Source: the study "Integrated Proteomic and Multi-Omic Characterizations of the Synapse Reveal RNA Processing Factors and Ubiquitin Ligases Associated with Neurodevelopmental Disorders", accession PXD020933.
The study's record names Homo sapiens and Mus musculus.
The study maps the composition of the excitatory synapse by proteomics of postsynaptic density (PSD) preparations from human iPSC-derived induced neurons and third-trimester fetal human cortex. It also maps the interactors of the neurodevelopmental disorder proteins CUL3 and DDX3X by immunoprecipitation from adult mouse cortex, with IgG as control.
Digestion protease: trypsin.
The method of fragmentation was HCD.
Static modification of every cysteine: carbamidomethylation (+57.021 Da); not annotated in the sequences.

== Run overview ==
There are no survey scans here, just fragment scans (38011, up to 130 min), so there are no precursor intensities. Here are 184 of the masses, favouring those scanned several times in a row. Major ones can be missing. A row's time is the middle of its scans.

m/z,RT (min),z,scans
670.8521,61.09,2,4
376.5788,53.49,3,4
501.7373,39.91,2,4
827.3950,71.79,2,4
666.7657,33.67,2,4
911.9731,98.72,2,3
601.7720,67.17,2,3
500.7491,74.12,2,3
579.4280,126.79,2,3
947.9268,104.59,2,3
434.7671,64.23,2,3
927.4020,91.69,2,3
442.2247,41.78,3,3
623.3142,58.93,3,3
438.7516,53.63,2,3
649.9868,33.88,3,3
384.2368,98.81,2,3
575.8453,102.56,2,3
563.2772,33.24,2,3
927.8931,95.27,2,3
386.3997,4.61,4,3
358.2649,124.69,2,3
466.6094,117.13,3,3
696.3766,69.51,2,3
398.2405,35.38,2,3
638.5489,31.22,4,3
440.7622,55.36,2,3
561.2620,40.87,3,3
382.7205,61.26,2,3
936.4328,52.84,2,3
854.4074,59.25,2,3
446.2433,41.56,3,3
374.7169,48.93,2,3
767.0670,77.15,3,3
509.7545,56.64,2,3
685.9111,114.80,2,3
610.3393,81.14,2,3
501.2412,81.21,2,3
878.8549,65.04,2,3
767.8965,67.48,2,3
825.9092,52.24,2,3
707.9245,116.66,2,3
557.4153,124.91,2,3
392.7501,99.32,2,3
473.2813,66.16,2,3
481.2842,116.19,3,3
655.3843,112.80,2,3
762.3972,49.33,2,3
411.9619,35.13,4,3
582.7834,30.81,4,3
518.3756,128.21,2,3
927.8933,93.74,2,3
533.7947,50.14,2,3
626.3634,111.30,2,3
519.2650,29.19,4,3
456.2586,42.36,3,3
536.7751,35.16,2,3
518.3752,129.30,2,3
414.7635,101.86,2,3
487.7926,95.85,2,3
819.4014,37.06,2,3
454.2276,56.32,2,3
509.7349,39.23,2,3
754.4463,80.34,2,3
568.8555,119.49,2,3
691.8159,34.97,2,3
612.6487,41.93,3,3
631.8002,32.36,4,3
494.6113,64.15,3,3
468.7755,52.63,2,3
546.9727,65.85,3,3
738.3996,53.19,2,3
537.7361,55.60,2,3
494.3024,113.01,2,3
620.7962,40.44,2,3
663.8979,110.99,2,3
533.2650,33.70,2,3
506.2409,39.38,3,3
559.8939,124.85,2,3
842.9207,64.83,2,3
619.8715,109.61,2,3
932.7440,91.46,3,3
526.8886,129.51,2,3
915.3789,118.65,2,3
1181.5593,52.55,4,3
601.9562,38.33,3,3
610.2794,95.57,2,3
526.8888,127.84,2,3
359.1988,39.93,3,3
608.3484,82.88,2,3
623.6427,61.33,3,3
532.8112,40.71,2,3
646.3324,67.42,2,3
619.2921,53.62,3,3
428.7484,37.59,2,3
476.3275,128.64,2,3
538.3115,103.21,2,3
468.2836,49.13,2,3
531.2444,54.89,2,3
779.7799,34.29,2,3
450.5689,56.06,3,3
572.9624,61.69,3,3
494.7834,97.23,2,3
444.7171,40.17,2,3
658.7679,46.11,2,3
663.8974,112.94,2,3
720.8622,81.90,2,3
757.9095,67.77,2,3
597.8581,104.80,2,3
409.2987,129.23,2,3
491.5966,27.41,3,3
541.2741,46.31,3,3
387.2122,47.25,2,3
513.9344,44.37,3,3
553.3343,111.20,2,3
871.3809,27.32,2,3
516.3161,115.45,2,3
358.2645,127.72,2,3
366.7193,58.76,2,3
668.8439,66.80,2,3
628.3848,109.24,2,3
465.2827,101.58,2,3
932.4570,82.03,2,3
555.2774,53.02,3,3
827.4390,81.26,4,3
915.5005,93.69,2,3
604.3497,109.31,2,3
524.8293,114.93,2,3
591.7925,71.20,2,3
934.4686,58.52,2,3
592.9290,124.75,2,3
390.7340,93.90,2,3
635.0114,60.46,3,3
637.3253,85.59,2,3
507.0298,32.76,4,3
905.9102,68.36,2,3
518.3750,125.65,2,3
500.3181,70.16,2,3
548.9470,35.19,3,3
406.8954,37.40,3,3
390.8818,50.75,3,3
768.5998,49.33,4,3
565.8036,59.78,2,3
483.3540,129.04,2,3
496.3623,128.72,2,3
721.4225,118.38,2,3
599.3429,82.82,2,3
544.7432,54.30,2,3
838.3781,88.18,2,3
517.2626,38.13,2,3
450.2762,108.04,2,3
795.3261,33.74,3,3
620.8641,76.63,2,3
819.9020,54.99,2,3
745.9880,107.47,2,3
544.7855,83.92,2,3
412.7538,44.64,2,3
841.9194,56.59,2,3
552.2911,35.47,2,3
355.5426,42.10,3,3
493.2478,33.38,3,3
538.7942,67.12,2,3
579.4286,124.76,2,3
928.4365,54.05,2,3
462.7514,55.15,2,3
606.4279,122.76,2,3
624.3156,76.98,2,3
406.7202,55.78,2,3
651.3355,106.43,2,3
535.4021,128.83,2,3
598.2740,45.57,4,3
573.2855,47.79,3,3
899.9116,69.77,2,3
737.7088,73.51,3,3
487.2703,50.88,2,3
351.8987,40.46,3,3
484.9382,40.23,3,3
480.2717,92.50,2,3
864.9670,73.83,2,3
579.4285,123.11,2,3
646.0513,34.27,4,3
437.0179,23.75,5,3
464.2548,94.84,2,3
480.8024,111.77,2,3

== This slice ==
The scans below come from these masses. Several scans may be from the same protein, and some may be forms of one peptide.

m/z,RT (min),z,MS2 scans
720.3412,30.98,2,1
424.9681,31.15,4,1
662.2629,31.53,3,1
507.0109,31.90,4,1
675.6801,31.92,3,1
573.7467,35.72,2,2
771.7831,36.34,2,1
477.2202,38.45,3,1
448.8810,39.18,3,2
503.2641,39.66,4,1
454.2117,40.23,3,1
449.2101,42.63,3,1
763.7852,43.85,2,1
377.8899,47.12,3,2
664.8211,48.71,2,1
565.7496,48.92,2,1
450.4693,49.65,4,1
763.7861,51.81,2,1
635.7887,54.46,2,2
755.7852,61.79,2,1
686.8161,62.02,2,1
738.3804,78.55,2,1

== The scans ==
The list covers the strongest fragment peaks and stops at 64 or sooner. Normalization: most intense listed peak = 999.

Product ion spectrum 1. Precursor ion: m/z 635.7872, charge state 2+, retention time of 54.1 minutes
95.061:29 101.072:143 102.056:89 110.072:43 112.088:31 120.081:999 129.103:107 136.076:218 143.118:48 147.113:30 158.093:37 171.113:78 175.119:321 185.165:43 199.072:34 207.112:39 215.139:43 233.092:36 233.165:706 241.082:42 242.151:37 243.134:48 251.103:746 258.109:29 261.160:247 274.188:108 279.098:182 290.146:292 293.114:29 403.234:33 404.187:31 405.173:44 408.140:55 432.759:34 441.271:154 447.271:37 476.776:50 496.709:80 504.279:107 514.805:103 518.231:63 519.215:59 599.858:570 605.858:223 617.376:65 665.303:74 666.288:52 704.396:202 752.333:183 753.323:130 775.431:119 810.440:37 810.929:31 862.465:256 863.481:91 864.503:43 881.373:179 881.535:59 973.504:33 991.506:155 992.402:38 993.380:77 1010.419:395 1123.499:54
Matched peaks: 175.119 -> y1 +R, 290.146 -> y2 +D, 404.187 -> y3 +N, 518.231 -> y4 +N, 665.303 -> y5 +F, 752.333 -> y6 +S, 881.373 -> y7 +E, 1010.419 -> y8 +Q[+0.9840], 1123.499 -> y9 +L, 261.160 -> b2 +FL, 158.093 -> y1-NH3, 992.402 -> y8-H2O, 496.709 -> y8-H2O++, 233.165 -> a2, 215.139 -> int LQ[+0.9840]-CO, 243.134 -> int LQ[+0.9840], 102.056 -> immonium E, 112.088 -> immonium R-NH3, 120.081 -> immonium F
ID: FLQ[+0.9840]ESFNNDR, very strong
From: Cullin-3 (Cul3, Q9JLV5)

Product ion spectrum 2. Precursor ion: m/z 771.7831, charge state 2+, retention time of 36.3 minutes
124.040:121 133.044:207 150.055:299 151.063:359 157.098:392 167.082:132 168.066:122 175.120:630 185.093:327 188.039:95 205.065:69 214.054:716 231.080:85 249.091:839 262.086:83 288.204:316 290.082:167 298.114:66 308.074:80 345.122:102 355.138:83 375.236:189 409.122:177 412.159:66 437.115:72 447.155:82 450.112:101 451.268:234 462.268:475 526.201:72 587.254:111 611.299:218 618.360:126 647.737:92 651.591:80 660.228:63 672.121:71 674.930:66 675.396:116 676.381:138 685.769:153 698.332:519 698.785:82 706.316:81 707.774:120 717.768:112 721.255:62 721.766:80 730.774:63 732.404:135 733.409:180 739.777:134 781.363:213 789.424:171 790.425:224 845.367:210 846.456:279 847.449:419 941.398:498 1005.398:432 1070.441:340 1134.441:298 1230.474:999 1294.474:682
Matched peaks: 175.120 -> y1 +R, 288.204 -> y2 +L, 451.268 -> y3 +Y, 611.299 -> y4 +C, 698.332 -> y5 +S, 845.367 -> y6 +M[+15.9949], 1005.398 -> y7 +C, 1134.441 -> y8 +E, 1294.474 -> y9 +C, 647.737 -> y9++, 721.255 -> y10++ +M[+15.9949], 249.091 -> b2 +TM[+15.9949], 409.122 -> b3 +C, 781.363 -> y6-CH4SO, 941.398 -> y7-CH4SO, 1070.441 -> y8-CH4SO, 1230.474 -> y9-CH4SO, 185.093 -> b2-CH4SO, 231.080 -> b2-H2O, 345.122 -> b3-CH4SO, 739.777 -> prec-CH4SO++, 437.115 -> int M[+15.9949]CE, 450.112 -> int CEC, 133.044 -> immonium C(cam)
ID: TM[+15.9949]CECM[+15.9949]SCYLR, very strong
From: Cullin-3 (Cul3, Q9JLV5)

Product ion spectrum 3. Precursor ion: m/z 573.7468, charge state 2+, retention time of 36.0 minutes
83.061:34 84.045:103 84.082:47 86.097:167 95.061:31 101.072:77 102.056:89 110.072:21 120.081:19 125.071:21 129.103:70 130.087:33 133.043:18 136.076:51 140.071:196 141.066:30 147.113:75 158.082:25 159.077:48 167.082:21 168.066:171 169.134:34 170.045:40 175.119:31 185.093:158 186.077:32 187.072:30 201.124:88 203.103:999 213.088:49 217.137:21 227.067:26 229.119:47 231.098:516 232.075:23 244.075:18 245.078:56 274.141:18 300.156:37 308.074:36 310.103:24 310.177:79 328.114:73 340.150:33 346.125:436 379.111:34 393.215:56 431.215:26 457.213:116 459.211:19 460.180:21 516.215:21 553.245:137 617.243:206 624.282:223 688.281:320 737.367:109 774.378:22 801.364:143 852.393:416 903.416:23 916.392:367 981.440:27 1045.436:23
Matched peaks: 147.113 -> y1 +K, 310.177 -> y2 +Y, 457.213 -> y3 +M[+15.9949], 617.243 -> y4 +C, 688.281 -> y5 +A, 801.364 -> y6 +L, 916.392 -> y7 +D, 1045.436 -> y8 +E, 231.098 -> b2 +TE, 346.125 -> b3 +D, 459.211 -> b4 +L, 129.103 -> y1-H2O, 130.087 -> y1-NH3, 393.215 -> y3-CH4SO, 553.245 -> y4-CH4SO, 624.282 -> y5-CH4SO, 737.367 -> y6-CH4SO, 852.393 -> y7-CH4SO, 981.440 -> y8-CH4SO, 213.088 -> b2-H2O, 328.114 -> b3-H2O, 203.103 -> a2, 431.215 -> a4, 201.124 -> int DL-CO, 227.067 -> int ED-H2O, 229.119 -> int DL, 232.075 -> int AC, 245.078 -> int ED, 300.156 -> int DLA, 308.074 -> int CM[+15.9949], 379.111 -> int ACM[+15.9949], 84.045 -> immonium E-H2O, 84.082 -> immonium K-NH3, 86.097 -> immonium L/I, 102.056 -> immonium E, 133.043 -> immonium C(cam), 136.076 -> immonium Y
ID: TEDLACM[+15.9949]YK, very strong
From: Cullin-3 (Cul3, Q9JLV5)

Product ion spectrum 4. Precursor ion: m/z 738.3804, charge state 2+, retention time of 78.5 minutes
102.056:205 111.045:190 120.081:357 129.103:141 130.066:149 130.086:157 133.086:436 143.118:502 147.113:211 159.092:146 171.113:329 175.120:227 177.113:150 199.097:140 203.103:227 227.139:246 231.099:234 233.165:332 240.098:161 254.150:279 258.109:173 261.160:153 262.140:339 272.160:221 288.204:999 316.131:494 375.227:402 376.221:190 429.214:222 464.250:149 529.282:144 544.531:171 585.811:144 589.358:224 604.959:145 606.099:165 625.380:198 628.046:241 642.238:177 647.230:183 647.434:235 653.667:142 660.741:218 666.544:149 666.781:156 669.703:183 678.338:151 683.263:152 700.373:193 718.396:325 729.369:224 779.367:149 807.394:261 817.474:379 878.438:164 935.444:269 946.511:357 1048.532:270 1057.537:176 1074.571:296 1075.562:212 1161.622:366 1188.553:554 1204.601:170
Matched peaks: 147.113 -> y1 +K, 262.140 -> y2 +D, 375.227 -> y3 +L, 589.358 -> y5 +TI, 718.396 -> y6 +E, 817.474 -> y7 +V, 946.511 -> y8 +E, 1075.562 -> y9 +Q[+0.9840], 1204.601 -> y10 +E, 171.113 -> b2 +GL, 272.160 -> b3 +T, 129.103 -> y1-H2O, 130.086 -> y1-NH3, 1057.537 -> y9-H2O, 529.282 -> y9-H2O++, 254.150 -> b3-H2O, 143.118 -> a2, 729.369 -> prec-H2O++, 102.056 -> immonium E
ID: GLTEQ[+0.9840]EVETILDK, strong
From: Cullin-3 (Cul3, Q9JLV5)

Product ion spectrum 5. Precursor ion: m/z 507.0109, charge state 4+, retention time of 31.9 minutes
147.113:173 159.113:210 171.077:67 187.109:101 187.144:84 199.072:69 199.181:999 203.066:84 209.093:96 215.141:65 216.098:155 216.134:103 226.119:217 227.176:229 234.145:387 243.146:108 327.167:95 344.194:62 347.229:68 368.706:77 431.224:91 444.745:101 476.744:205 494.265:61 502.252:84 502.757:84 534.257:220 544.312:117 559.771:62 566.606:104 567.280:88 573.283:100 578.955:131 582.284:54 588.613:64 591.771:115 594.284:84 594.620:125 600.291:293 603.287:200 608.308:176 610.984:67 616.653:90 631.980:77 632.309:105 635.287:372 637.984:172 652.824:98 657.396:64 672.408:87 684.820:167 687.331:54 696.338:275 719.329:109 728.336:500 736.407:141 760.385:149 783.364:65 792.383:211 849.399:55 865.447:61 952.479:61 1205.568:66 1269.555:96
Matched peaks: 147.113 -> y1 +K, 234.145 -> y2 +S, 347.229 -> y3 +I, 494.265 -> y4 +M[+15.9949], 608.308 -> y5 +N, 736.407 -> y6 +K, 368.706 -> y6++, 865.447 -> y7 +E, 952.479 -> y8 +S, 476.744 -> y8++, 534.257 -> y9++ +D, 591.771 -> y10++ +D, 1269.555 -> y11 +S, 635.287 -> y11++, 684.820 -> y12++ +V, 728.336 -> y13++ +S, 792.383 -> y14++ +K, 849.399 -> y15++ +N, 566.606 -> y15+++, 600.291 -> y16+++ +T, 637.984 -> y17+++ +L, 227.176 -> b2 +LL, 657.396 -> b6, 216.134 -> y2-H2O, 544.312 -> y5-CH4SO, 672.408 -> y6-CH4SO, 444.745 -> y8-CH4SO++, 559.771 -> y10-CH4SO++, 1205.568 -> y11-CH4SO, 603.287 -> y11-CH4SO++, 652.824 -> y12-CH4SO++, 696.338 -> y13-CH4SO++, 719.329 -> y13-H2O++, 760.385 -> y14-CH4SO++, 199.181 -> a2, 502.757 -> prec-NH3++++, 159.113 -> int SV-CO, 187.109 -> int SV, 187.144 -> int LT-CO, 203.066 -> int SD, 215.141 -> int LT, 216.098 -> int TN, 243.146 -> int NK, 344.194 -> int TNK, 431.224 -> int TNKS
ID: LLTNKSVSDDSEKNM[+15.9949]ISK, very strong
From: Cullin-3 (Cul3, Q9JLV5)

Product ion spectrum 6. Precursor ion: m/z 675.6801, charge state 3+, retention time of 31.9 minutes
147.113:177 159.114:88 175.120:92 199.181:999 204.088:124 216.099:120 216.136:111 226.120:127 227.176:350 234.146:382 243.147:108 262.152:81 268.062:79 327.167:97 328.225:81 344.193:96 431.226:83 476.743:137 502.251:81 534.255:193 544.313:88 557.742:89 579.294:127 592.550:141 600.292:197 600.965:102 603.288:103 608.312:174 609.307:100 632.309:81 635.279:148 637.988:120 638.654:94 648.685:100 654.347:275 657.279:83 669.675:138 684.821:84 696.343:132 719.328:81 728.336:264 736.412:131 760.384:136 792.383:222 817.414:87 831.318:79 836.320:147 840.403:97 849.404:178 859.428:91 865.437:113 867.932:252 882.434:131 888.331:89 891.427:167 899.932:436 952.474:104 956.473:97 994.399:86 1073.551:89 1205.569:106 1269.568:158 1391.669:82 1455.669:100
The same neutral mass as scan 5, at another charge and at about the same time. Shared peaks include scan 5's y11, y11++, y12++, y13++, y14++, y15++, y16+++ and y17+++.
Matched peaks: 147.113 -> y1 +K, 234.146 -> y2 +S, 608.312 -> y5 +NM[+15.9949]I, 736.412 -> y6 +K, 865.437 -> y7 +E, 952.474 -> y8 +S, 476.743 -> y8++, 534.255 -> y9++ +D, 1269.568 -> y11 +SD, 635.279 -> y11++, 684.821 -> y12++ +V, 1455.669 -> y13 +S, 728.336 -> y13++, 792.383 -> y14++ +K, 849.404 -> y15++ +N, 899.932 -> y16++ +T, 600.292 -> y16+++, 956.473 -> y17++ +L, 637.988 -> y17+++, 227.176 -> b2 +LL, 328.225 -> b3 +T, 1073.551 -> b10, 216.136 -> y2-H2O, 544.313 -> y5-CH4SO, 1205.569 -> y11-CH4SO, 603.288 -> y11-CH4SO++, 1391.669 -> y13-CH4SO, 696.343 -> y13-CH4SO++, 719.328 -> y13-H2O++, 760.384 -> y14-CH4SO++, 840.403 -> y15-H2O++, 867.932 -> y16-CH4SO++, 891.427 -> y16-NH3++, 199.181 -> a2, 654.347 -> prec-CH4SO+++, 669.675 -> prec-H2O+++, 216.099 -> int TN, 243.147 -> int NK, 344.193 -> int TNK, 431.226 -> int TNKS
ID: LLTNKSVSDDSEKNM[+15.9949]ISK, very strong
From: Cullin-3 (Cul3, Q9JLV5)

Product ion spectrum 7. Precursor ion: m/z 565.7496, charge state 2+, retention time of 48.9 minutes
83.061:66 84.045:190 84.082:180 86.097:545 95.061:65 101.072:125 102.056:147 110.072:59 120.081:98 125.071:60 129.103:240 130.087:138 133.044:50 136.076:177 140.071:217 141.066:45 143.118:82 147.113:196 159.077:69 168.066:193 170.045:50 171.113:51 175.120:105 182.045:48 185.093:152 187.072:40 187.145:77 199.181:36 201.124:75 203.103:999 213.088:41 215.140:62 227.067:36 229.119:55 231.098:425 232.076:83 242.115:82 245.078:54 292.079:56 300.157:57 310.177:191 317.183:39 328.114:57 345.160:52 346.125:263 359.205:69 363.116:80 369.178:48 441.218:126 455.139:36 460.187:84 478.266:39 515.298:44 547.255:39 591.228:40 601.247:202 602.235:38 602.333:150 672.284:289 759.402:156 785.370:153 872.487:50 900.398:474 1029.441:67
Relative to scan 3, the neutral mass is about 15.99 Da lighter. Shared peaks include that scan's b2, b3, y1 and y2. Shifted by that mass: scan 3's y3 to 441.218, y4 to 601.247, y5 to 672.284, y6 to 785.370, y7 to 900.398.
Matched peaks: 147.113 -> y1 +K, 310.177 -> y2 +Y, 441.218 -> y3 +M, 601.247 -> y4 +C, 672.284 -> y5 +A, 785.370 -> y6 +L, 900.398 -> y7 +D, 1029.441 -> y8 +E, 231.098 -> b2 +TE, 346.125 -> b3 +D, 129.103 -> y1-H2O, 130.087 -> y1-NH3, 213.088 -> b2-H2O, 328.114 -> b3-H2O, 203.103 -> a2, 201.124 -> int DL-CO, 227.067 -> int ED-H2O, 229.119 -> int DL, 232.076 -> int AC, 245.078 -> int ED, 292.079 -> int CM, 300.157 -> int DLA, 345.160 -> int LAC, 363.116 -> int ACM, 455.139 -> int CMY, 460.187 -> int DLAC, 84.045 -> immonium E-H2O, 84.082 -> immonium K-NH3, 86.097 -> immonium L/I, 102.056 -> immonium E, 133.044 -> immonium C(cam), 136.076 -> immonium Y
ID: TEDLACMYK, very strong
From: Cullin-3 (Cul3, Q9JLV5)

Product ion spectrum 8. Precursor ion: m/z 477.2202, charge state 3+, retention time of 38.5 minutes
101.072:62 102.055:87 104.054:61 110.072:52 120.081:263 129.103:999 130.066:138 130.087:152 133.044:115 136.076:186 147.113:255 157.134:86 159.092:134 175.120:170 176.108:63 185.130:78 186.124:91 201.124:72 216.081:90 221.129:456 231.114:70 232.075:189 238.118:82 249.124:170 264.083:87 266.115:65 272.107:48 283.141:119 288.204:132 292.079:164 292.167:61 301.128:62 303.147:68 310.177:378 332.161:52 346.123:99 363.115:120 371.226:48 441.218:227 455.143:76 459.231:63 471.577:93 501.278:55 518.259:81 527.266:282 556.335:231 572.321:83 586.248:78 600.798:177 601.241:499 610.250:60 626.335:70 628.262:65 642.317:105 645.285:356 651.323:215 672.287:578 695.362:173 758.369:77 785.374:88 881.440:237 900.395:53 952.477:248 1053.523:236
Compared with scan 7, this peptide measures about 299.15 Da heavier. The peaks in common include that scan's y1, y2, y3, y5, y6 and y7. Shifted by that mass: scan 7's b3 to 645.285 (b6 here).
Matched peaks: 147.113 -> y1 +K, 310.177 -> y2 +Y, 441.218 -> y3 +M, 301.128 -> y4++ +C, 672.287 -> y5 +A, 785.374 -> y6 +L, 900.395 -> y7 +D, 645.285 -> b6, 758.369 -> b7 +L, 129.103 -> y1-H2O, 130.087 -> y1-NH3, 292.167 -> y2-H2O, 283.141 -> b3-NH3, 628.262 -> b6-NH3, 346.123 -> int TED, 363.115 -> int ACM, 455.143 -> int CMY, 102.055 -> immonium E, 104.054 -> immonium M, 133.044 -> immonium C(cam), 136.076 -> immonium Y
ID: NGKTEDLACMYK, very strong
From: Cullin-3 (Cul3, Q9JLV5)

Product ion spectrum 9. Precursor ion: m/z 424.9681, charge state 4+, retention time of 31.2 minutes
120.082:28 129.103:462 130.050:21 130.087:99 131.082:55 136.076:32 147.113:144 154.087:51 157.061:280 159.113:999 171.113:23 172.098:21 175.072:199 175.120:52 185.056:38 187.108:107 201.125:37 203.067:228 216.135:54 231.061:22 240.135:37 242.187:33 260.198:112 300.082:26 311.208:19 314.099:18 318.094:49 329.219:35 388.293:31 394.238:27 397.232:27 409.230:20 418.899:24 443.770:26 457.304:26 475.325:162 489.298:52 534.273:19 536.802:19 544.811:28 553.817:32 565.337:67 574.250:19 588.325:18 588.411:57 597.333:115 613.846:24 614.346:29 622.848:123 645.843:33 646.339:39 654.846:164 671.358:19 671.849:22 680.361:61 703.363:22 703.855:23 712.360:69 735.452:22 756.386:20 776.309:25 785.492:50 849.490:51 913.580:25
Matched peaks: 147.113 -> y1 +K, 260.198 -> y2 +L, 388.293 -> y3 +K, 475.325 -> y4 +S, 159.113 -> y4+++, 588.411 -> y5 +I, 735.452 -> y6 +M[+15.9949], 849.490 -> y7 +N, 489.298 -> y8++ +K, 553.817 -> y9++ +E, 597.333 -> y10++ +S, 654.846 -> y11++ +D, 712.360 -> y12++ +D, 187.108 -> b2 +SV, 129.103 -> y1-H2O, 130.087 -> y1-NH3, 242.187 -> y2-H2O, 785.492 -> y7-CH4SO, 544.811 -> y9-H2O++, 565.337 -> y10-CH4SO++, 588.325 -> y10-H2O++, 622.848 -> y11-CH4SO++, 645.843 -> y11-H2O++, 646.339 -> y11-NH3++, 680.361 -> y12-CH4SO++, 703.855 -> y12-NH3++, 175.072 -> int SD-CO, 185.056 -> int SD-H2O, 201.125 -> int IS, 203.067 -> int SD, 216.135 -> int SK, 231.061 -> int DD, 300.082 -> int SDD-H2O, 311.208 -> int ISK-H2O, 318.094 -> int SDD, 329.219 -> int ISK
ID: SVSDDSEKNM[+15.9949]ISKLK, very strong
From: Cullin-3 (Cul3, Q9JLV5)

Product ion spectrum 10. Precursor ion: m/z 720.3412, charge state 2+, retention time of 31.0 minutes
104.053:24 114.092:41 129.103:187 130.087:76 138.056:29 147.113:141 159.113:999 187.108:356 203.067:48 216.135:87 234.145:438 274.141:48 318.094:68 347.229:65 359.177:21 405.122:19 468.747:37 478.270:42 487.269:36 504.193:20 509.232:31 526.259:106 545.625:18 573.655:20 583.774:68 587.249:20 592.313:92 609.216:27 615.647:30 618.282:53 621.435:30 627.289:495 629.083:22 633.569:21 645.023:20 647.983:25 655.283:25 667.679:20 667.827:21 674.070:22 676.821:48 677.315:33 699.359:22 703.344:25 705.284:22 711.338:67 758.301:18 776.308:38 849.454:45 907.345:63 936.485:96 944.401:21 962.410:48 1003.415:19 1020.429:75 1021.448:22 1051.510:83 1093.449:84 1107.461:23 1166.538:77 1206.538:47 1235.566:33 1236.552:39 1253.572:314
Against scan 9, this peptide measures about 257.18 Da lighter. Shared peaks include scan 9's b2 and y1. Moved by the same mass, divided by the ion's charge: that scan's y6 to 478.270 (y4 here), y7 to 592.313 (y5 here), y10++ to 468.747 (y8++ here), y11++ to 526.259 (y9++ here), y12++ to 583.774 (y10++ here).
Matched peaks: 147.113 -> y1 +K, 234.145 -> y2 +S, 347.229 -> y3 +I, 478.270 -> y4 +M, 592.313 -> y5 +N, 849.454 -> y7 +EK, 936.485 -> y8 +S, 468.747 -> y8++, 1051.510 -> y9 +D, 526.259 -> y9++, 1166.538 -> y10 +D, 583.774 -> y10++, 1253.572 -> y11 +S, 627.289 -> y11++, 676.821 -> y12++ +V, 187.108 -> b2 +SV, 274.141 -> b3 +S, 504.193 -> b5 +DD, 962.410 -> b9, 1093.449 -> b10 +M, 1206.538 -> b11 +I, 129.103 -> y1-H2O, 130.087 -> y1-NH3, 216.135 -> y2-H2O, 1235.566 -> y11-H2O, 1236.552 -> y11-NH3, 618.282 -> y11-H2O++, 944.401 -> b9-H2O, 159.113 -> a2, 711.338 -> prec-H2O++, 203.067 -> int SD, 318.094 -> int SDD, 359.177 -> int NMI, 487.269 -> int KNMI, 104.053 -> immonium M
ID: SVSDDSEKNMISK, very strong
From: Cullin-3 (Cul3, Q9JLV5)

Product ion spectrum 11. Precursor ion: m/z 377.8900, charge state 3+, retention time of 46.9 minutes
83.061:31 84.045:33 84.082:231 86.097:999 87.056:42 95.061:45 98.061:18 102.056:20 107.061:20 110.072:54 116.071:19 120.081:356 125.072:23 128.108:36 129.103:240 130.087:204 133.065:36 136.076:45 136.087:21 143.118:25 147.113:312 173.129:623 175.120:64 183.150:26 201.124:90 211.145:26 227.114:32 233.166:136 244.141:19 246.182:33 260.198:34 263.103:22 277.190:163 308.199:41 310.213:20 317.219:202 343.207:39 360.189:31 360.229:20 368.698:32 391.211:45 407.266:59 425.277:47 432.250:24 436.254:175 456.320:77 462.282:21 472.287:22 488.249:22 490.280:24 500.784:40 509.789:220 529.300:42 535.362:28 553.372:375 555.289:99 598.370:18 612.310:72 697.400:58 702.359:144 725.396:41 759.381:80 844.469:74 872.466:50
Matched peaks: 147.113 -> y1 +K, 260.198 -> y2 +L, 317.219 -> y3 +G, 432.250 -> y4 +N[+0.9840], 529.300 -> y5 +P, 436.254 -> y8++ +SRV, 509.789 -> y9++ +F, 872.466 -> b8, 129.103 -> y1-H2O, 130.087 -> y1-NH3, 500.784 -> y9-H2O++, 244.141 -> b4-NH3++, 233.166 -> a2, 844.469 -> a8, 391.211 -> int FSR, 490.280 -> int FSRV, 84.082 -> immonium K-NH3, 86.097 -> immonium L/I, 120.081 -> immonium F
ID: LFSRVPN[+0.9840]GLK, very strong
From: Cullin-3 (Cul3, Q9JLV5)

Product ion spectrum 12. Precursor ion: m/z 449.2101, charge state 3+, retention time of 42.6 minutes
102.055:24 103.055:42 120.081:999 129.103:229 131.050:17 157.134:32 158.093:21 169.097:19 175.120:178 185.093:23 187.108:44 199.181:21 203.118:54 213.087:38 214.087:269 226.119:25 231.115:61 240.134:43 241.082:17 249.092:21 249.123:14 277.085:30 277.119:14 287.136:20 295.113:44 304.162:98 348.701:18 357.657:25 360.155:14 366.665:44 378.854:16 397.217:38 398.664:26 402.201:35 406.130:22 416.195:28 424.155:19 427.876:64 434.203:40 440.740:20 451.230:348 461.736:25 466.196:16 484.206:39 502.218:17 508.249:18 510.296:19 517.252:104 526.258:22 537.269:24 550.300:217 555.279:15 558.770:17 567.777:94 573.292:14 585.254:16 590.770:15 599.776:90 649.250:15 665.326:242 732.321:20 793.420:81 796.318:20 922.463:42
Matched peaks: 175.120 -> y1 +R, 304.162 -> y2 +E, 451.230 -> y3 +F, 226.119 -> y3++, 550.300 -> y4 +V, 665.326 -> y5 +D, 793.420 -> y6 +K, 397.217 -> y6++, 922.463 -> y7 +E, 461.736 -> y7++, 526.258 -> y8++ +Q[+0.9840], 599.776 -> y9++ +M[+15.9949], 295.113 -> b2 +FM[+15.9949], 424.155 -> b3 +Q[+0.9840], 796.318 -> b6 +EKD, 398.664 -> b6++, 158.093 -> y1-NH3, 287.136 -> y2-NH3, 434.203 -> y3-NH3, 517.252 -> y8-H2O++, 567.777 -> y9-CH4SO++, 590.770 -> y9-H2O++, 231.115 -> b2-CH4SO, 360.155 -> b3-CH4SO, 732.321 -> b6-CH4SO, 427.876 -> prec-CH4SO+++, 249.092 -> int M[+15.9949]Q[+0.9840]-CO, 249.123 -> int FE-CO, 277.085 -> int M[+15.9949]Q[+0.9840], 277.119 -> int FE, 406.130 -> int M[+15.9949]Q[+0.9840]E, 502.218 -> int Q[+0.9840]EKD, 102.055 -> immonium E, 120.081 -> immonium F
ID: FM[+15.9949]Q[+0.9840]EKDVFER, very strong
From: Cullin-3 (Cul3, Q9JLV5)

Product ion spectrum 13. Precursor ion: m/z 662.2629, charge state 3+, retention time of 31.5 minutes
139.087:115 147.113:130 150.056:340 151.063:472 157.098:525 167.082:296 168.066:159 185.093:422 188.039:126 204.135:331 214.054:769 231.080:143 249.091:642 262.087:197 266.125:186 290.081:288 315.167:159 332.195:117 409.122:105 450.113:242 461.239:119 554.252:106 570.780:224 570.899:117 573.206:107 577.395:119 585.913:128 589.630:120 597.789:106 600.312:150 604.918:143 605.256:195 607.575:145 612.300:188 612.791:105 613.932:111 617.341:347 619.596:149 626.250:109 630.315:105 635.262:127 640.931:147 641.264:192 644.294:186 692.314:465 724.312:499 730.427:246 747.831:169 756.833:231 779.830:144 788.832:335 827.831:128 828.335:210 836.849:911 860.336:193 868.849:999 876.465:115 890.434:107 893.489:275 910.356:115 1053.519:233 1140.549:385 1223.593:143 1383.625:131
Against scan 2, this peptide measures about 442.22 Da heavier. Shared peaks include that scan's b2 and b3. Moved by the same mass: scan 2's y1 to 617.341 (y5 here), y2 to 730.427 (y6 here), y3 to 893.489 (y7 here), y4 to 1053.519 (y8 here), y5 to 1140.549 (y9 here).
Matched peaks: 147.113 -> y1 +K, 204.135 -> y2 +G, 332.195 -> y3 +Q, 461.239 -> y4 +E, 617.341 -> y5 +R, 730.427 -> y6 +L, 893.489 -> y7 +Y, 1053.519 -> y8 +C, 1140.549 -> y9 +S, 570.780 -> y9++, 644.294 -> y10++ +M[+15.9949], 724.312 -> y11++ +C, 788.832 -> y12++ +E, 868.849 -> y13++ +C, 249.091 -> b2 +TM[+15.9949], 409.122 -> b3 +C, 315.167 -> y3-NH3, 600.312 -> y5-NH3, 876.465 -> y7-NH3, 1223.593 -> y10-CH4SO, 612.300 -> y10-CH4SO++, 1383.625 -> y11-CH4SO, 692.314 -> y11-CH4SO++, 756.833 -> y12-CH4SO++, 779.830 -> y12-H2O++, 836.849 -> y13-CH4SO++, 860.336 -> y13-NH3++, 185.093 -> b2-CH4SO, 231.080 -> b2-H2O, 640.931 -> prec-CH4SO+++, 450.113 -> int CEC, 641.264 -> prec-CH4SO+++ isotope
ID: TM[+15.9949]CECM[+15.9949]SCYLREQGK, very strong
From: Cullin-3 (Cul3, Q9JLV5)

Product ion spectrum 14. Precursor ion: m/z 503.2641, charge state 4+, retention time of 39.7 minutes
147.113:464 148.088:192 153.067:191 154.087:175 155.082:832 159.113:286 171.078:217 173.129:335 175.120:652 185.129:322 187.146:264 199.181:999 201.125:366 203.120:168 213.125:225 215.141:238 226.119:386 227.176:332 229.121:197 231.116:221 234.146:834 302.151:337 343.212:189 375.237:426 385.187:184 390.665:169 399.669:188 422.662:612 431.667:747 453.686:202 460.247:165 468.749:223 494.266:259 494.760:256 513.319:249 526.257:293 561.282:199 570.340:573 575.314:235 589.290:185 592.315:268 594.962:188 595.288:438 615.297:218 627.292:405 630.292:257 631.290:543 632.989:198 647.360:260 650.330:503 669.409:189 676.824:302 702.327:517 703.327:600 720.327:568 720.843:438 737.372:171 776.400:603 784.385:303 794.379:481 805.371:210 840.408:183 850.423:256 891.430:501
Matched peaks: 147.113 -> y1 +K, 234.146 -> y2 +S, 592.315 -> y5 +NMI, 468.749 -> y8++ +SEK, 526.257 -> y9++ +D, 627.292 -> y11++ +SD, 676.824 -> y12++ +V, 720.327 -> y13++ +S, 784.385 -> y14++ +K, 561.282 -> y15+++ +N, 594.962 -> y16+++ +T, 227.176 -> b2 +LL, 199.181 -> a2
ID: LLTNKSVSDDSEKNMISK via the M+1 peak, very strong
From: Cullin-3 (Cul3, Q9JLV5)

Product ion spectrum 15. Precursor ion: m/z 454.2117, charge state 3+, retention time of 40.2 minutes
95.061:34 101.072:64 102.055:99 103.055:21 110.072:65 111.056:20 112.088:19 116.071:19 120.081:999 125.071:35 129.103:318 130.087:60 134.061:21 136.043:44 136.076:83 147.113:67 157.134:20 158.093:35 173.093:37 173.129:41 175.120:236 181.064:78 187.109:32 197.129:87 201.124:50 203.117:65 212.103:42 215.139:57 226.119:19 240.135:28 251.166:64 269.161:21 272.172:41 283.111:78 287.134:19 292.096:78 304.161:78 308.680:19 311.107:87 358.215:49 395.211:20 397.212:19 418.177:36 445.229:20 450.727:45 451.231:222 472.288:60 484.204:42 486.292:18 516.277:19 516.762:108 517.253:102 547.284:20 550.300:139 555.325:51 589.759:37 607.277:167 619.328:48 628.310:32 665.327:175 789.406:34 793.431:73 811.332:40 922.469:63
Against scan 12, this peptide measures about 15.00 Da heavier. Shared peaks include scan 12's y1, y2, y3, y3++, y4, y5, y6++ and y7. Moved by the same mass, divided by the ion's charge: that scan's b6 to 811.332, y9++ to 607.277.
Matched peaks: 175.120 -> y1 +R, 304.161 -> y2 +E, 451.231 -> y3 +F, 226.119 -> y3++, 550.300 -> y4 +V, 665.327 -> y5 +D, 397.212 -> y6++ +K, 922.469 -> y7 +E, 607.277 -> y9++ +M[+31.9898]Q, 311.107 -> b2 +FM[+31.9898], 811.332 -> b6, 158.093 -> y1-NH3, 287.134 -> y2-NH3, 516.762 -> y8-H2O++, 517.253 -> y8-NH3++, 283.111 -> a2, 292.096 -> int M[+31.9898]Q, 101.072 -> immonium Q, 102.055 -> immonium E, 112.088 -> immonium R-NH3, 120.081 -> immonium F
ID: FM[+31.9898]QEKDVFER, strong
From: Cullin-3 (Cul3, Q9JLV5)

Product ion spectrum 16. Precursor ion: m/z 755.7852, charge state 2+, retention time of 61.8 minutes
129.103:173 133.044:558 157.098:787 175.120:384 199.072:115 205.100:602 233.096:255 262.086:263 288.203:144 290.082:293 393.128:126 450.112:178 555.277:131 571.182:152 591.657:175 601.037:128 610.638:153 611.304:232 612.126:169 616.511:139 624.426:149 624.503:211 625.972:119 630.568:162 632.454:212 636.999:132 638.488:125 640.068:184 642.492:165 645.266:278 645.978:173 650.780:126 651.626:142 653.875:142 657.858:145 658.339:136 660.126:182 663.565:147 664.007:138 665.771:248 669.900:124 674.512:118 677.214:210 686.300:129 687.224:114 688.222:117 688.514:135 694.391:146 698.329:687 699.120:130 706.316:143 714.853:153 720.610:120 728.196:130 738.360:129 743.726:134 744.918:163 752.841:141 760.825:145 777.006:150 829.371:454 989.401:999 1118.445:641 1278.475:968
Compared with scan 2, the neutral mass is about 32.00 Da lighter. Shared peaks include that scan's y1, y2, y4 and y5.
Matched peaks: 175.120 -> y1 +R, 288.203 -> y2 +L, 611.304 -> y4 +CY, 698.329 -> y5 +S, 829.371 -> y6 +M, 989.401 -> y7 +C, 1118.445 -> y8 +E, 1278.475 -> y9 +C, 233.096 -> b2 +TM, 393.128 -> b3 +C, 205.100 -> a2, 450.112 -> int CEC, 133.044 -> immonium C(cam)
ID: TMCECMSCYLR, very strong
From: Cullin-3 (Cul3, Q9JLV5)

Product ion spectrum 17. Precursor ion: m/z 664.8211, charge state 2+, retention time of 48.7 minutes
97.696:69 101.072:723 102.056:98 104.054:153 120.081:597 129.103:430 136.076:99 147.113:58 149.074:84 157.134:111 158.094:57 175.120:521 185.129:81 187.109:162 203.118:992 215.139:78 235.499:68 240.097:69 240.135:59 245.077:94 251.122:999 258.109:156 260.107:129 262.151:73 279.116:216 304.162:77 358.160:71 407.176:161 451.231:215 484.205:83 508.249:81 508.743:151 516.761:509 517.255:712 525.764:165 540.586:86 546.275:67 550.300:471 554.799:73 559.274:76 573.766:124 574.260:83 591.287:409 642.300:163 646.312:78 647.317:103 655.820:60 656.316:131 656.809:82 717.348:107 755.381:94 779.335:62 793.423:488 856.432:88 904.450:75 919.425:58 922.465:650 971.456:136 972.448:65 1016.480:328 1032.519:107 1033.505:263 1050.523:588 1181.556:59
Relative to scan 15, the neutral mass is about 31.99 Da lighter. Shared peaks include that scan's y1, y2, y3, y4 and y7. Shifted by that mass, divided by the ion's charge: that scan's b2 to 279.116, b6 to 779.335, y9++ to 591.287.
Matched peaks: 175.120 -> y1 +R, 304.162 -> y2 +E, 451.231 -> y3 +F, 550.300 -> y4 +V, 793.423 -> y6 +KD, 922.465 -> y7 +E, 1050.523 -> y8 +Q, 525.764 -> y8++, 1181.556 -> y9 +M, 591.287 -> y9++, 279.116 -> b2 +FM, 407.176 -> b3 +Q, 779.335 -> b6 +EKD, 158.094 -> y1-NH3, 647.317 -> y5-H2O, 904.450 -> y7-H2O, 1032.519 -> y8-H2O, 1033.505 -> y8-NH3, 516.761 -> y8-H2O++, 517.255 -> y8-NH3++, 251.122 -> a2, 655.820 -> prec-H2O++, 240.097 -> int QE-H2O, 258.109 -> int QE, 260.107 -> int MQ, 101.072 -> immonium Q, 102.056 -> immonium E, 104.054 -> immonium M, 120.081 -> immonium F
ID: FMQEKDVFER, very strong
From: Cullin-3 (Cul3, Q9JLV5)

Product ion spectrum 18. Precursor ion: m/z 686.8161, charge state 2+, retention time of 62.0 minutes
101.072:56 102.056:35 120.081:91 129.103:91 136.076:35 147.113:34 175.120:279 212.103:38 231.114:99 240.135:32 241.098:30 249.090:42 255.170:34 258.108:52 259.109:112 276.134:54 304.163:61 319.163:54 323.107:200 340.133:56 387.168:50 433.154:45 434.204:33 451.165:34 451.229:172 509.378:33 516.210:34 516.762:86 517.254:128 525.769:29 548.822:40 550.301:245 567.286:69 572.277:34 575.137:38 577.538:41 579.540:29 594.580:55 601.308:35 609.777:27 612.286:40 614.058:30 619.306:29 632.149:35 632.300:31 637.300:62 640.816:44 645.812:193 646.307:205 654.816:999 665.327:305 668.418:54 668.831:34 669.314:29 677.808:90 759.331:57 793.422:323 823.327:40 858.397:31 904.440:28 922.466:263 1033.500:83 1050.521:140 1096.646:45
Against scan 12, the neutral mass is about 27.01 Da heavier. Shared peaks include that scan's y1, y2, y3, y4, y5, y6 and y7. Moved by the same mass: scan 12's b3 to 451.165, b6 to 823.327.
Matched peaks: 175.120 -> y1 +R, 304.163 -> y2 +E, 451.229 -> y3 +F, 550.301 -> y4 +V, 665.327 -> y5 +D, 793.422 -> y6 +K, 922.466 -> y7 +E, 1050.521 -> y8 +Q, 525.769 -> y8++, 323.107 -> b2 +[+27.9949]-FM[+15.9949], 451.165 -> b3 +Q, 823.327 -> b6 +EKD, 434.204 -> y3-NH3, 1033.500 -> y8-NH3, 516.762 -> y8-H2O++, 517.254 -> y8-NH3++, 259.109 -> b2-CH4SO, 387.168 -> b3-CH4SO, 433.154 -> b3-H2O, 516.210 -> b4-CH4SO, 759.331 -> b6-CH4SO, 858.397 -> b7-CH4SO, 654.816 -> prec-CH4SO++, 677.808 -> prec-H2O++, 258.108 -> int QE, 101.072 -> immonium Q, 102.056 -> immonium E, 120.081 -> immonium F
ID: [+27.9949]-FM[+15.9949]QEKDVFER, strong
From: Cullin-3 (Cul3, Q9JLV5)

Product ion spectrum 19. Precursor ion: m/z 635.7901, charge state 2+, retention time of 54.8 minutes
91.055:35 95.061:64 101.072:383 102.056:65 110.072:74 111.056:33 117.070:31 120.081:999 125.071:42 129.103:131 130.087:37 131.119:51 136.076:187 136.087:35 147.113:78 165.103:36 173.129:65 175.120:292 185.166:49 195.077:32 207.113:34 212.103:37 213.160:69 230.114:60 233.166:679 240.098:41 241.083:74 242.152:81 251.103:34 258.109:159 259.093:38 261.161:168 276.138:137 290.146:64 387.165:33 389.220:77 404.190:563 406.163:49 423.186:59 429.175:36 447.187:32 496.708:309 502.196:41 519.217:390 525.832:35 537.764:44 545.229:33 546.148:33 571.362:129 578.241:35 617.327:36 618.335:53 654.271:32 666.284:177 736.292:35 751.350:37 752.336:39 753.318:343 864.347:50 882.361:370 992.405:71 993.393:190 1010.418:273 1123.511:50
Same precursor as scan 1. A modification may sit on another residue here, which would move the fragments between the two sites. The peaks in common include scan 1's b2, y1, y2, y3, y8 and y9.
Matched peaks: 175.120 -> y1 +R, 290.146 -> y2 +D, 404.190 -> y3 +N, 519.217 -> y4 +N[+0.9840], 666.284 -> y5 +F, 753.318 -> y6 +S, 882.361 -> y7 +E, 1010.418 -> y8 +Q, 1123.511 -> y9 +L, 261.161 -> b2 +FL, 389.220 -> b3 +Q, 387.165 -> y3-NH3, 736.292 -> y6-NH3, 864.347 -> y7-H2O, 992.405 -> y8-H2O, 993.393 -> y8-NH3, 496.708 -> y8-H2O++, 233.166 -> a2, 230.114 -> int QE-CO, 240.098 -> int QE-H2O, 242.152 -> int LQ, 258.109 -> int QE, 101.072 -> immonium Q, 102.056 -> immonium E, 120.081 -> immonium F
ID: FLQESFN[+0.9840]NDR, very strong
From: Cullin-3 (Cul3, Q9JLV5)

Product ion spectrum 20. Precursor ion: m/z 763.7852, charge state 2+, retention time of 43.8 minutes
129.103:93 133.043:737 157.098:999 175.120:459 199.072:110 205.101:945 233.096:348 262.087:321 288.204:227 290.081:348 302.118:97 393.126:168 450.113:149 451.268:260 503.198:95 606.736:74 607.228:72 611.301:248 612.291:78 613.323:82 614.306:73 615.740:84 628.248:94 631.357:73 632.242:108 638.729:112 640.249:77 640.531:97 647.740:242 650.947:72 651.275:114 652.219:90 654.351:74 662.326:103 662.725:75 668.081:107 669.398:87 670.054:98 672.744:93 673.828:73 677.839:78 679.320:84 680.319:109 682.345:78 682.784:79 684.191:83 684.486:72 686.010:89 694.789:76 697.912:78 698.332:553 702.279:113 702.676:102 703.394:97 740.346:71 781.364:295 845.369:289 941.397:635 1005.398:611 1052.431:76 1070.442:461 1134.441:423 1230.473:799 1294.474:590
Against scan 2, this peptide measures about 16.00 Da lighter. Shared peaks include that scan's y3, y4, y5, y6, y7, y8, y9 and y9++. Moved by the same mass: that scan's b2 to 233.096, b3 to 393.126.
Matched peaks: 175.120 -> y1 +R, 288.204 -> y2 +L, 451.268 -> y3 +Y, 611.301 -> y4 +C, 698.332 -> y5 +S, 845.369 -> y6 +M[+15.9949], 1005.398 -> y7 +C, 503.198 -> y7++, 1134.441 -> y8 +E, 1294.474 -> y9 +C, 647.740 -> y9++, 233.096 -> b2 +TM, 393.126 -> b3 +C, 680.319 -> y5-H2O, 781.364 -> y6-CH4SO, 941.397 -> y7-CH4SO, 1070.442 -> y8-CH4SO, 1230.473 -> y9-CH4SO, 615.740 -> y9-CH4SO++, 638.729 -> y9-H2O++, 205.101 -> a2, 262.087 -> int CE-CO, 290.081 -> int CE, 450.113 -> int CEC, 133.043 -> immonium C(cam)
ID: TMCECM[+15.9949]SCYLR, very strong
From: Cullin-3 (Cul3, Q9JLV5)

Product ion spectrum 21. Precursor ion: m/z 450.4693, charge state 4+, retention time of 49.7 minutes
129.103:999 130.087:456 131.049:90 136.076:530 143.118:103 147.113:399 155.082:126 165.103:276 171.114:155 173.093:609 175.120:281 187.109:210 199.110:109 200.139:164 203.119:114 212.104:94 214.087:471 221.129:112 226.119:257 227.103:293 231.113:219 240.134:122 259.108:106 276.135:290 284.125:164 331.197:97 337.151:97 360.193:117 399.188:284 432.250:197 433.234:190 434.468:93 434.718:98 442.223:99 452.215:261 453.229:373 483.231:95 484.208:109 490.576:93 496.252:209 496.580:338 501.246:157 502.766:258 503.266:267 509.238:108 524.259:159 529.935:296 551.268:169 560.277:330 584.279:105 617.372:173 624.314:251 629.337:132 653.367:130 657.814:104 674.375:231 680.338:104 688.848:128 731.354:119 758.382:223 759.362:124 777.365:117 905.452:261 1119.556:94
Matched peaks: 147.113 -> y1 +K, 629.337 -> y4 +RYY, 758.382 -> y5 +E, 905.452 -> y6 +F, 453.229 -> y6++, 502.766 -> y7++ +V, 1119.556 -> y8 +D, 560.277 -> y8++, 688.848 -> y10++ +EK, 551.268 -> y12+++ +M[+15.9949]Q, 129.103 -> y1-H2O, 130.087 -> y1-NH3, 680.338 -> y10-NH3++, 231.113 -> b2-CH4SO, 434.468 -> prec-CH4SO++++, 136.076 -> immonium Y, 434.718 -> prec-CH4SO++++ isotope, 503.266 -> y7++ isotope
ID: FM[+15.9949]QEKDVFERYYK, strong
From: Cullin-3 (Cul3, Q9JLV5)

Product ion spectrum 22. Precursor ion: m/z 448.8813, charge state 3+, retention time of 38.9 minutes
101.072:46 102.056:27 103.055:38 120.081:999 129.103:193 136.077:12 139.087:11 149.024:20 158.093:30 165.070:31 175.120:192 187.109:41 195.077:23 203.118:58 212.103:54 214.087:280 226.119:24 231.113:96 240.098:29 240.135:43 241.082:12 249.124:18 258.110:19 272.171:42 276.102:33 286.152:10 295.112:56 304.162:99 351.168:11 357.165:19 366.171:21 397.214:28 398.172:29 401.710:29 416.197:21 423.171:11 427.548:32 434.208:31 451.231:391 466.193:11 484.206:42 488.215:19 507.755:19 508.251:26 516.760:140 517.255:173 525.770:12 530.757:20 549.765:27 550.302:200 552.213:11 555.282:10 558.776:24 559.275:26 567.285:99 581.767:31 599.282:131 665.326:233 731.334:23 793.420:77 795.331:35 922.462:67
Against scan 12, this peptide measures about 0.99 Da lighter. Recurring here: that scan's y2, y3, y3++, y4, y5, y6, y6++ and y7. Moved by the same mass, divided by the ion's charge: that scan's b3 to 423.171, b6 to 795.331, b6++ to 398.172, y8++ to 525.770, y9++ to 599.282.
Matched peaks: 175.120 -> y1 +R, 304.162 -> y2 +E, 451.231 -> y3 +F, 226.119 -> y3++, 550.302 -> y4 +V, 665.326 -> y5 +D, 793.420 -> y6 +K, 397.214 -> y6++, 922.462 -> y7 +E, 525.770 -> y8++ +Q, 599.282 -> y9++ +M[+15.9949], 295.112 -> b2 +FM[+15.9949], 423.171 -> b3 +Q, 552.213 -> b4 +E, 795.331 -> b6 +KD, 398.172 -> b6++, 158.093 -> y1-NH3, 286.152 -> y2-H2O, 434.208 -> y3-NH3, 516.760 -> y8-H2O++, 517.255 -> y8-NH3++, 567.285 -> y9-CH4SO++, 231.113 -> b2-CH4SO, 488.215 -> b4-CH4SO, 731.334 -> b6-CH4SO, 427.548 -> prec-CH4SO+++, 240.098 -> int QE-H2O, 258.110 -> int QE, 276.102 -> int M[+15.9949]Q, 101.072 -> immonium Q, 102.056 -> immonium E, 120.081 -> immonium F
ID: FM[+15.9949]QEKDVFER, very strong
From: Cullin-3 (Cul3, Q9JLV5)

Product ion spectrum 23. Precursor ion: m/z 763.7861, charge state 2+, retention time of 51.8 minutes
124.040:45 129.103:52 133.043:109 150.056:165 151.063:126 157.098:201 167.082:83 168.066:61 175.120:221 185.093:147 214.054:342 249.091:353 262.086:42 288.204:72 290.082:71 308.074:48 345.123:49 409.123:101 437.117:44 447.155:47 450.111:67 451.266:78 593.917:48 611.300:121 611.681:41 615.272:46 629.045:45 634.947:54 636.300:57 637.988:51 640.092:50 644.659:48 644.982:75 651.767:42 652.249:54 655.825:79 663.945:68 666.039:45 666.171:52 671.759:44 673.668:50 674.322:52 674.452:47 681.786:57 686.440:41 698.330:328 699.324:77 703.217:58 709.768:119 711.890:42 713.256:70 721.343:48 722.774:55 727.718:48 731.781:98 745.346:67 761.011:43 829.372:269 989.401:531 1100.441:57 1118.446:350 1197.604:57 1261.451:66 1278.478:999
The same precursor as scan 20, but 8 min later. A modification may sit on another residue here, which would move the fragments between the two sites. Recurring here: scan 20's y1, y2, y3, y4 and y5.
Matched peaks: 175.120 -> y1 +R, 288.204 -> y2 +L, 451.266 -> y3 +Y, 611.300 -> y4 +C, 698.330 -> y5 +S, 829.372 -> y6 +M, 989.401 -> y7 +C, 1118.446 -> y8 +E, 1278.478 -> y9 +C, 713.256 -> y10++ +M[+15.9949], 249.091 -> b2 +TM[+15.9949], 409.123 -> b3 +C, 1100.441 -> y8-H2O, 1261.451 -> y9-NH3, 185.093 -> b2-CH4SO, 345.123 -> b3-CH4SO, 731.781 -> prec-CH4SO++, 262.086 -> int CE-CO, 290.082 -> int CE, 308.074 -> int M[+15.9949]C, 437.117 -> int M[+15.9949]CE, 450.111 -> int CEC, 133.043 -> immonium C(cam)
ID: TM[+15.9949]CECMSCYLR, very strong
From: Cullin-3 (Cul3, Q9JLV5)

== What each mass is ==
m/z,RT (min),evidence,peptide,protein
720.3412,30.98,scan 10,SVSDDSEKNMISK,Cul3
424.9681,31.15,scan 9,SVSDDSEKNM[+15.9949]ISKLK,Cul3
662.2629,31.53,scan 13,TM[+15.9949]CECM[+15.9949]SCYLREQGK,Cul3
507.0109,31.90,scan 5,LLTNKSVSDDSEKNM[+15.9949]ISK,Cul3
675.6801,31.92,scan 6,LLTNKSVSDDSEKNM[+15.9949]ISK,Cul3
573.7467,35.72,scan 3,TEDLACM[+15.9949]YK,Cul3
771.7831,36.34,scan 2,TM[+15.9949]CECM[+15.9949]SCYLR,Cul3
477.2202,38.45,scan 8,NGKTEDLACMYK,Cul3
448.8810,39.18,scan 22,FM[+15.9949]QEKDVFER,Cul3
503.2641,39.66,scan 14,LLTNKSVSDDSEKNMISK via the M+1 peak,Cul3
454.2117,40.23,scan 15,FM[+31.9898]QEKDVFER,Cul3
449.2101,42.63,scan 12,FM[+15.9949]Q[+0.9840]EKDVFER,Cul3
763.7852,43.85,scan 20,TMCECM[+15.9949]SCYLR,Cul3
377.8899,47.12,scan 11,LFSRVPN[+0.9840]GLK,Cul3
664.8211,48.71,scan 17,FMQEKDVFER,Cul3
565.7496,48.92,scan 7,TEDLACMYK,Cul3
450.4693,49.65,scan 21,FM[+15.9949]QEKDVFERYYK,Cul3
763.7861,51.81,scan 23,TM[+15.9949]CECMSCYLR,Cul3
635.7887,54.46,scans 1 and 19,FLQESFN[+0.9840]NDR,Cul3
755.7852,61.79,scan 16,TMCECMSCYLR,Cul3
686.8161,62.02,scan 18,[+27.9949]-FM[+15.9949]QEKDVFER,Cul3
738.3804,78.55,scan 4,GLTEQ[+0.9840]EVETILDK,Cul3

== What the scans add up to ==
- Scans 1, 2, 3, 4, 5, 6, 7, 8, 9, 10, 11, 12, 13, 14, 15, 16, 17, 18, 19, 20, 21, 22 and 23: 12 peptides of Cullin-3 (Cul3, Q9JLV5). These scans cover residues 290-326, 355-364, 402-414, 421-433 and 440-459 of its 768 residues.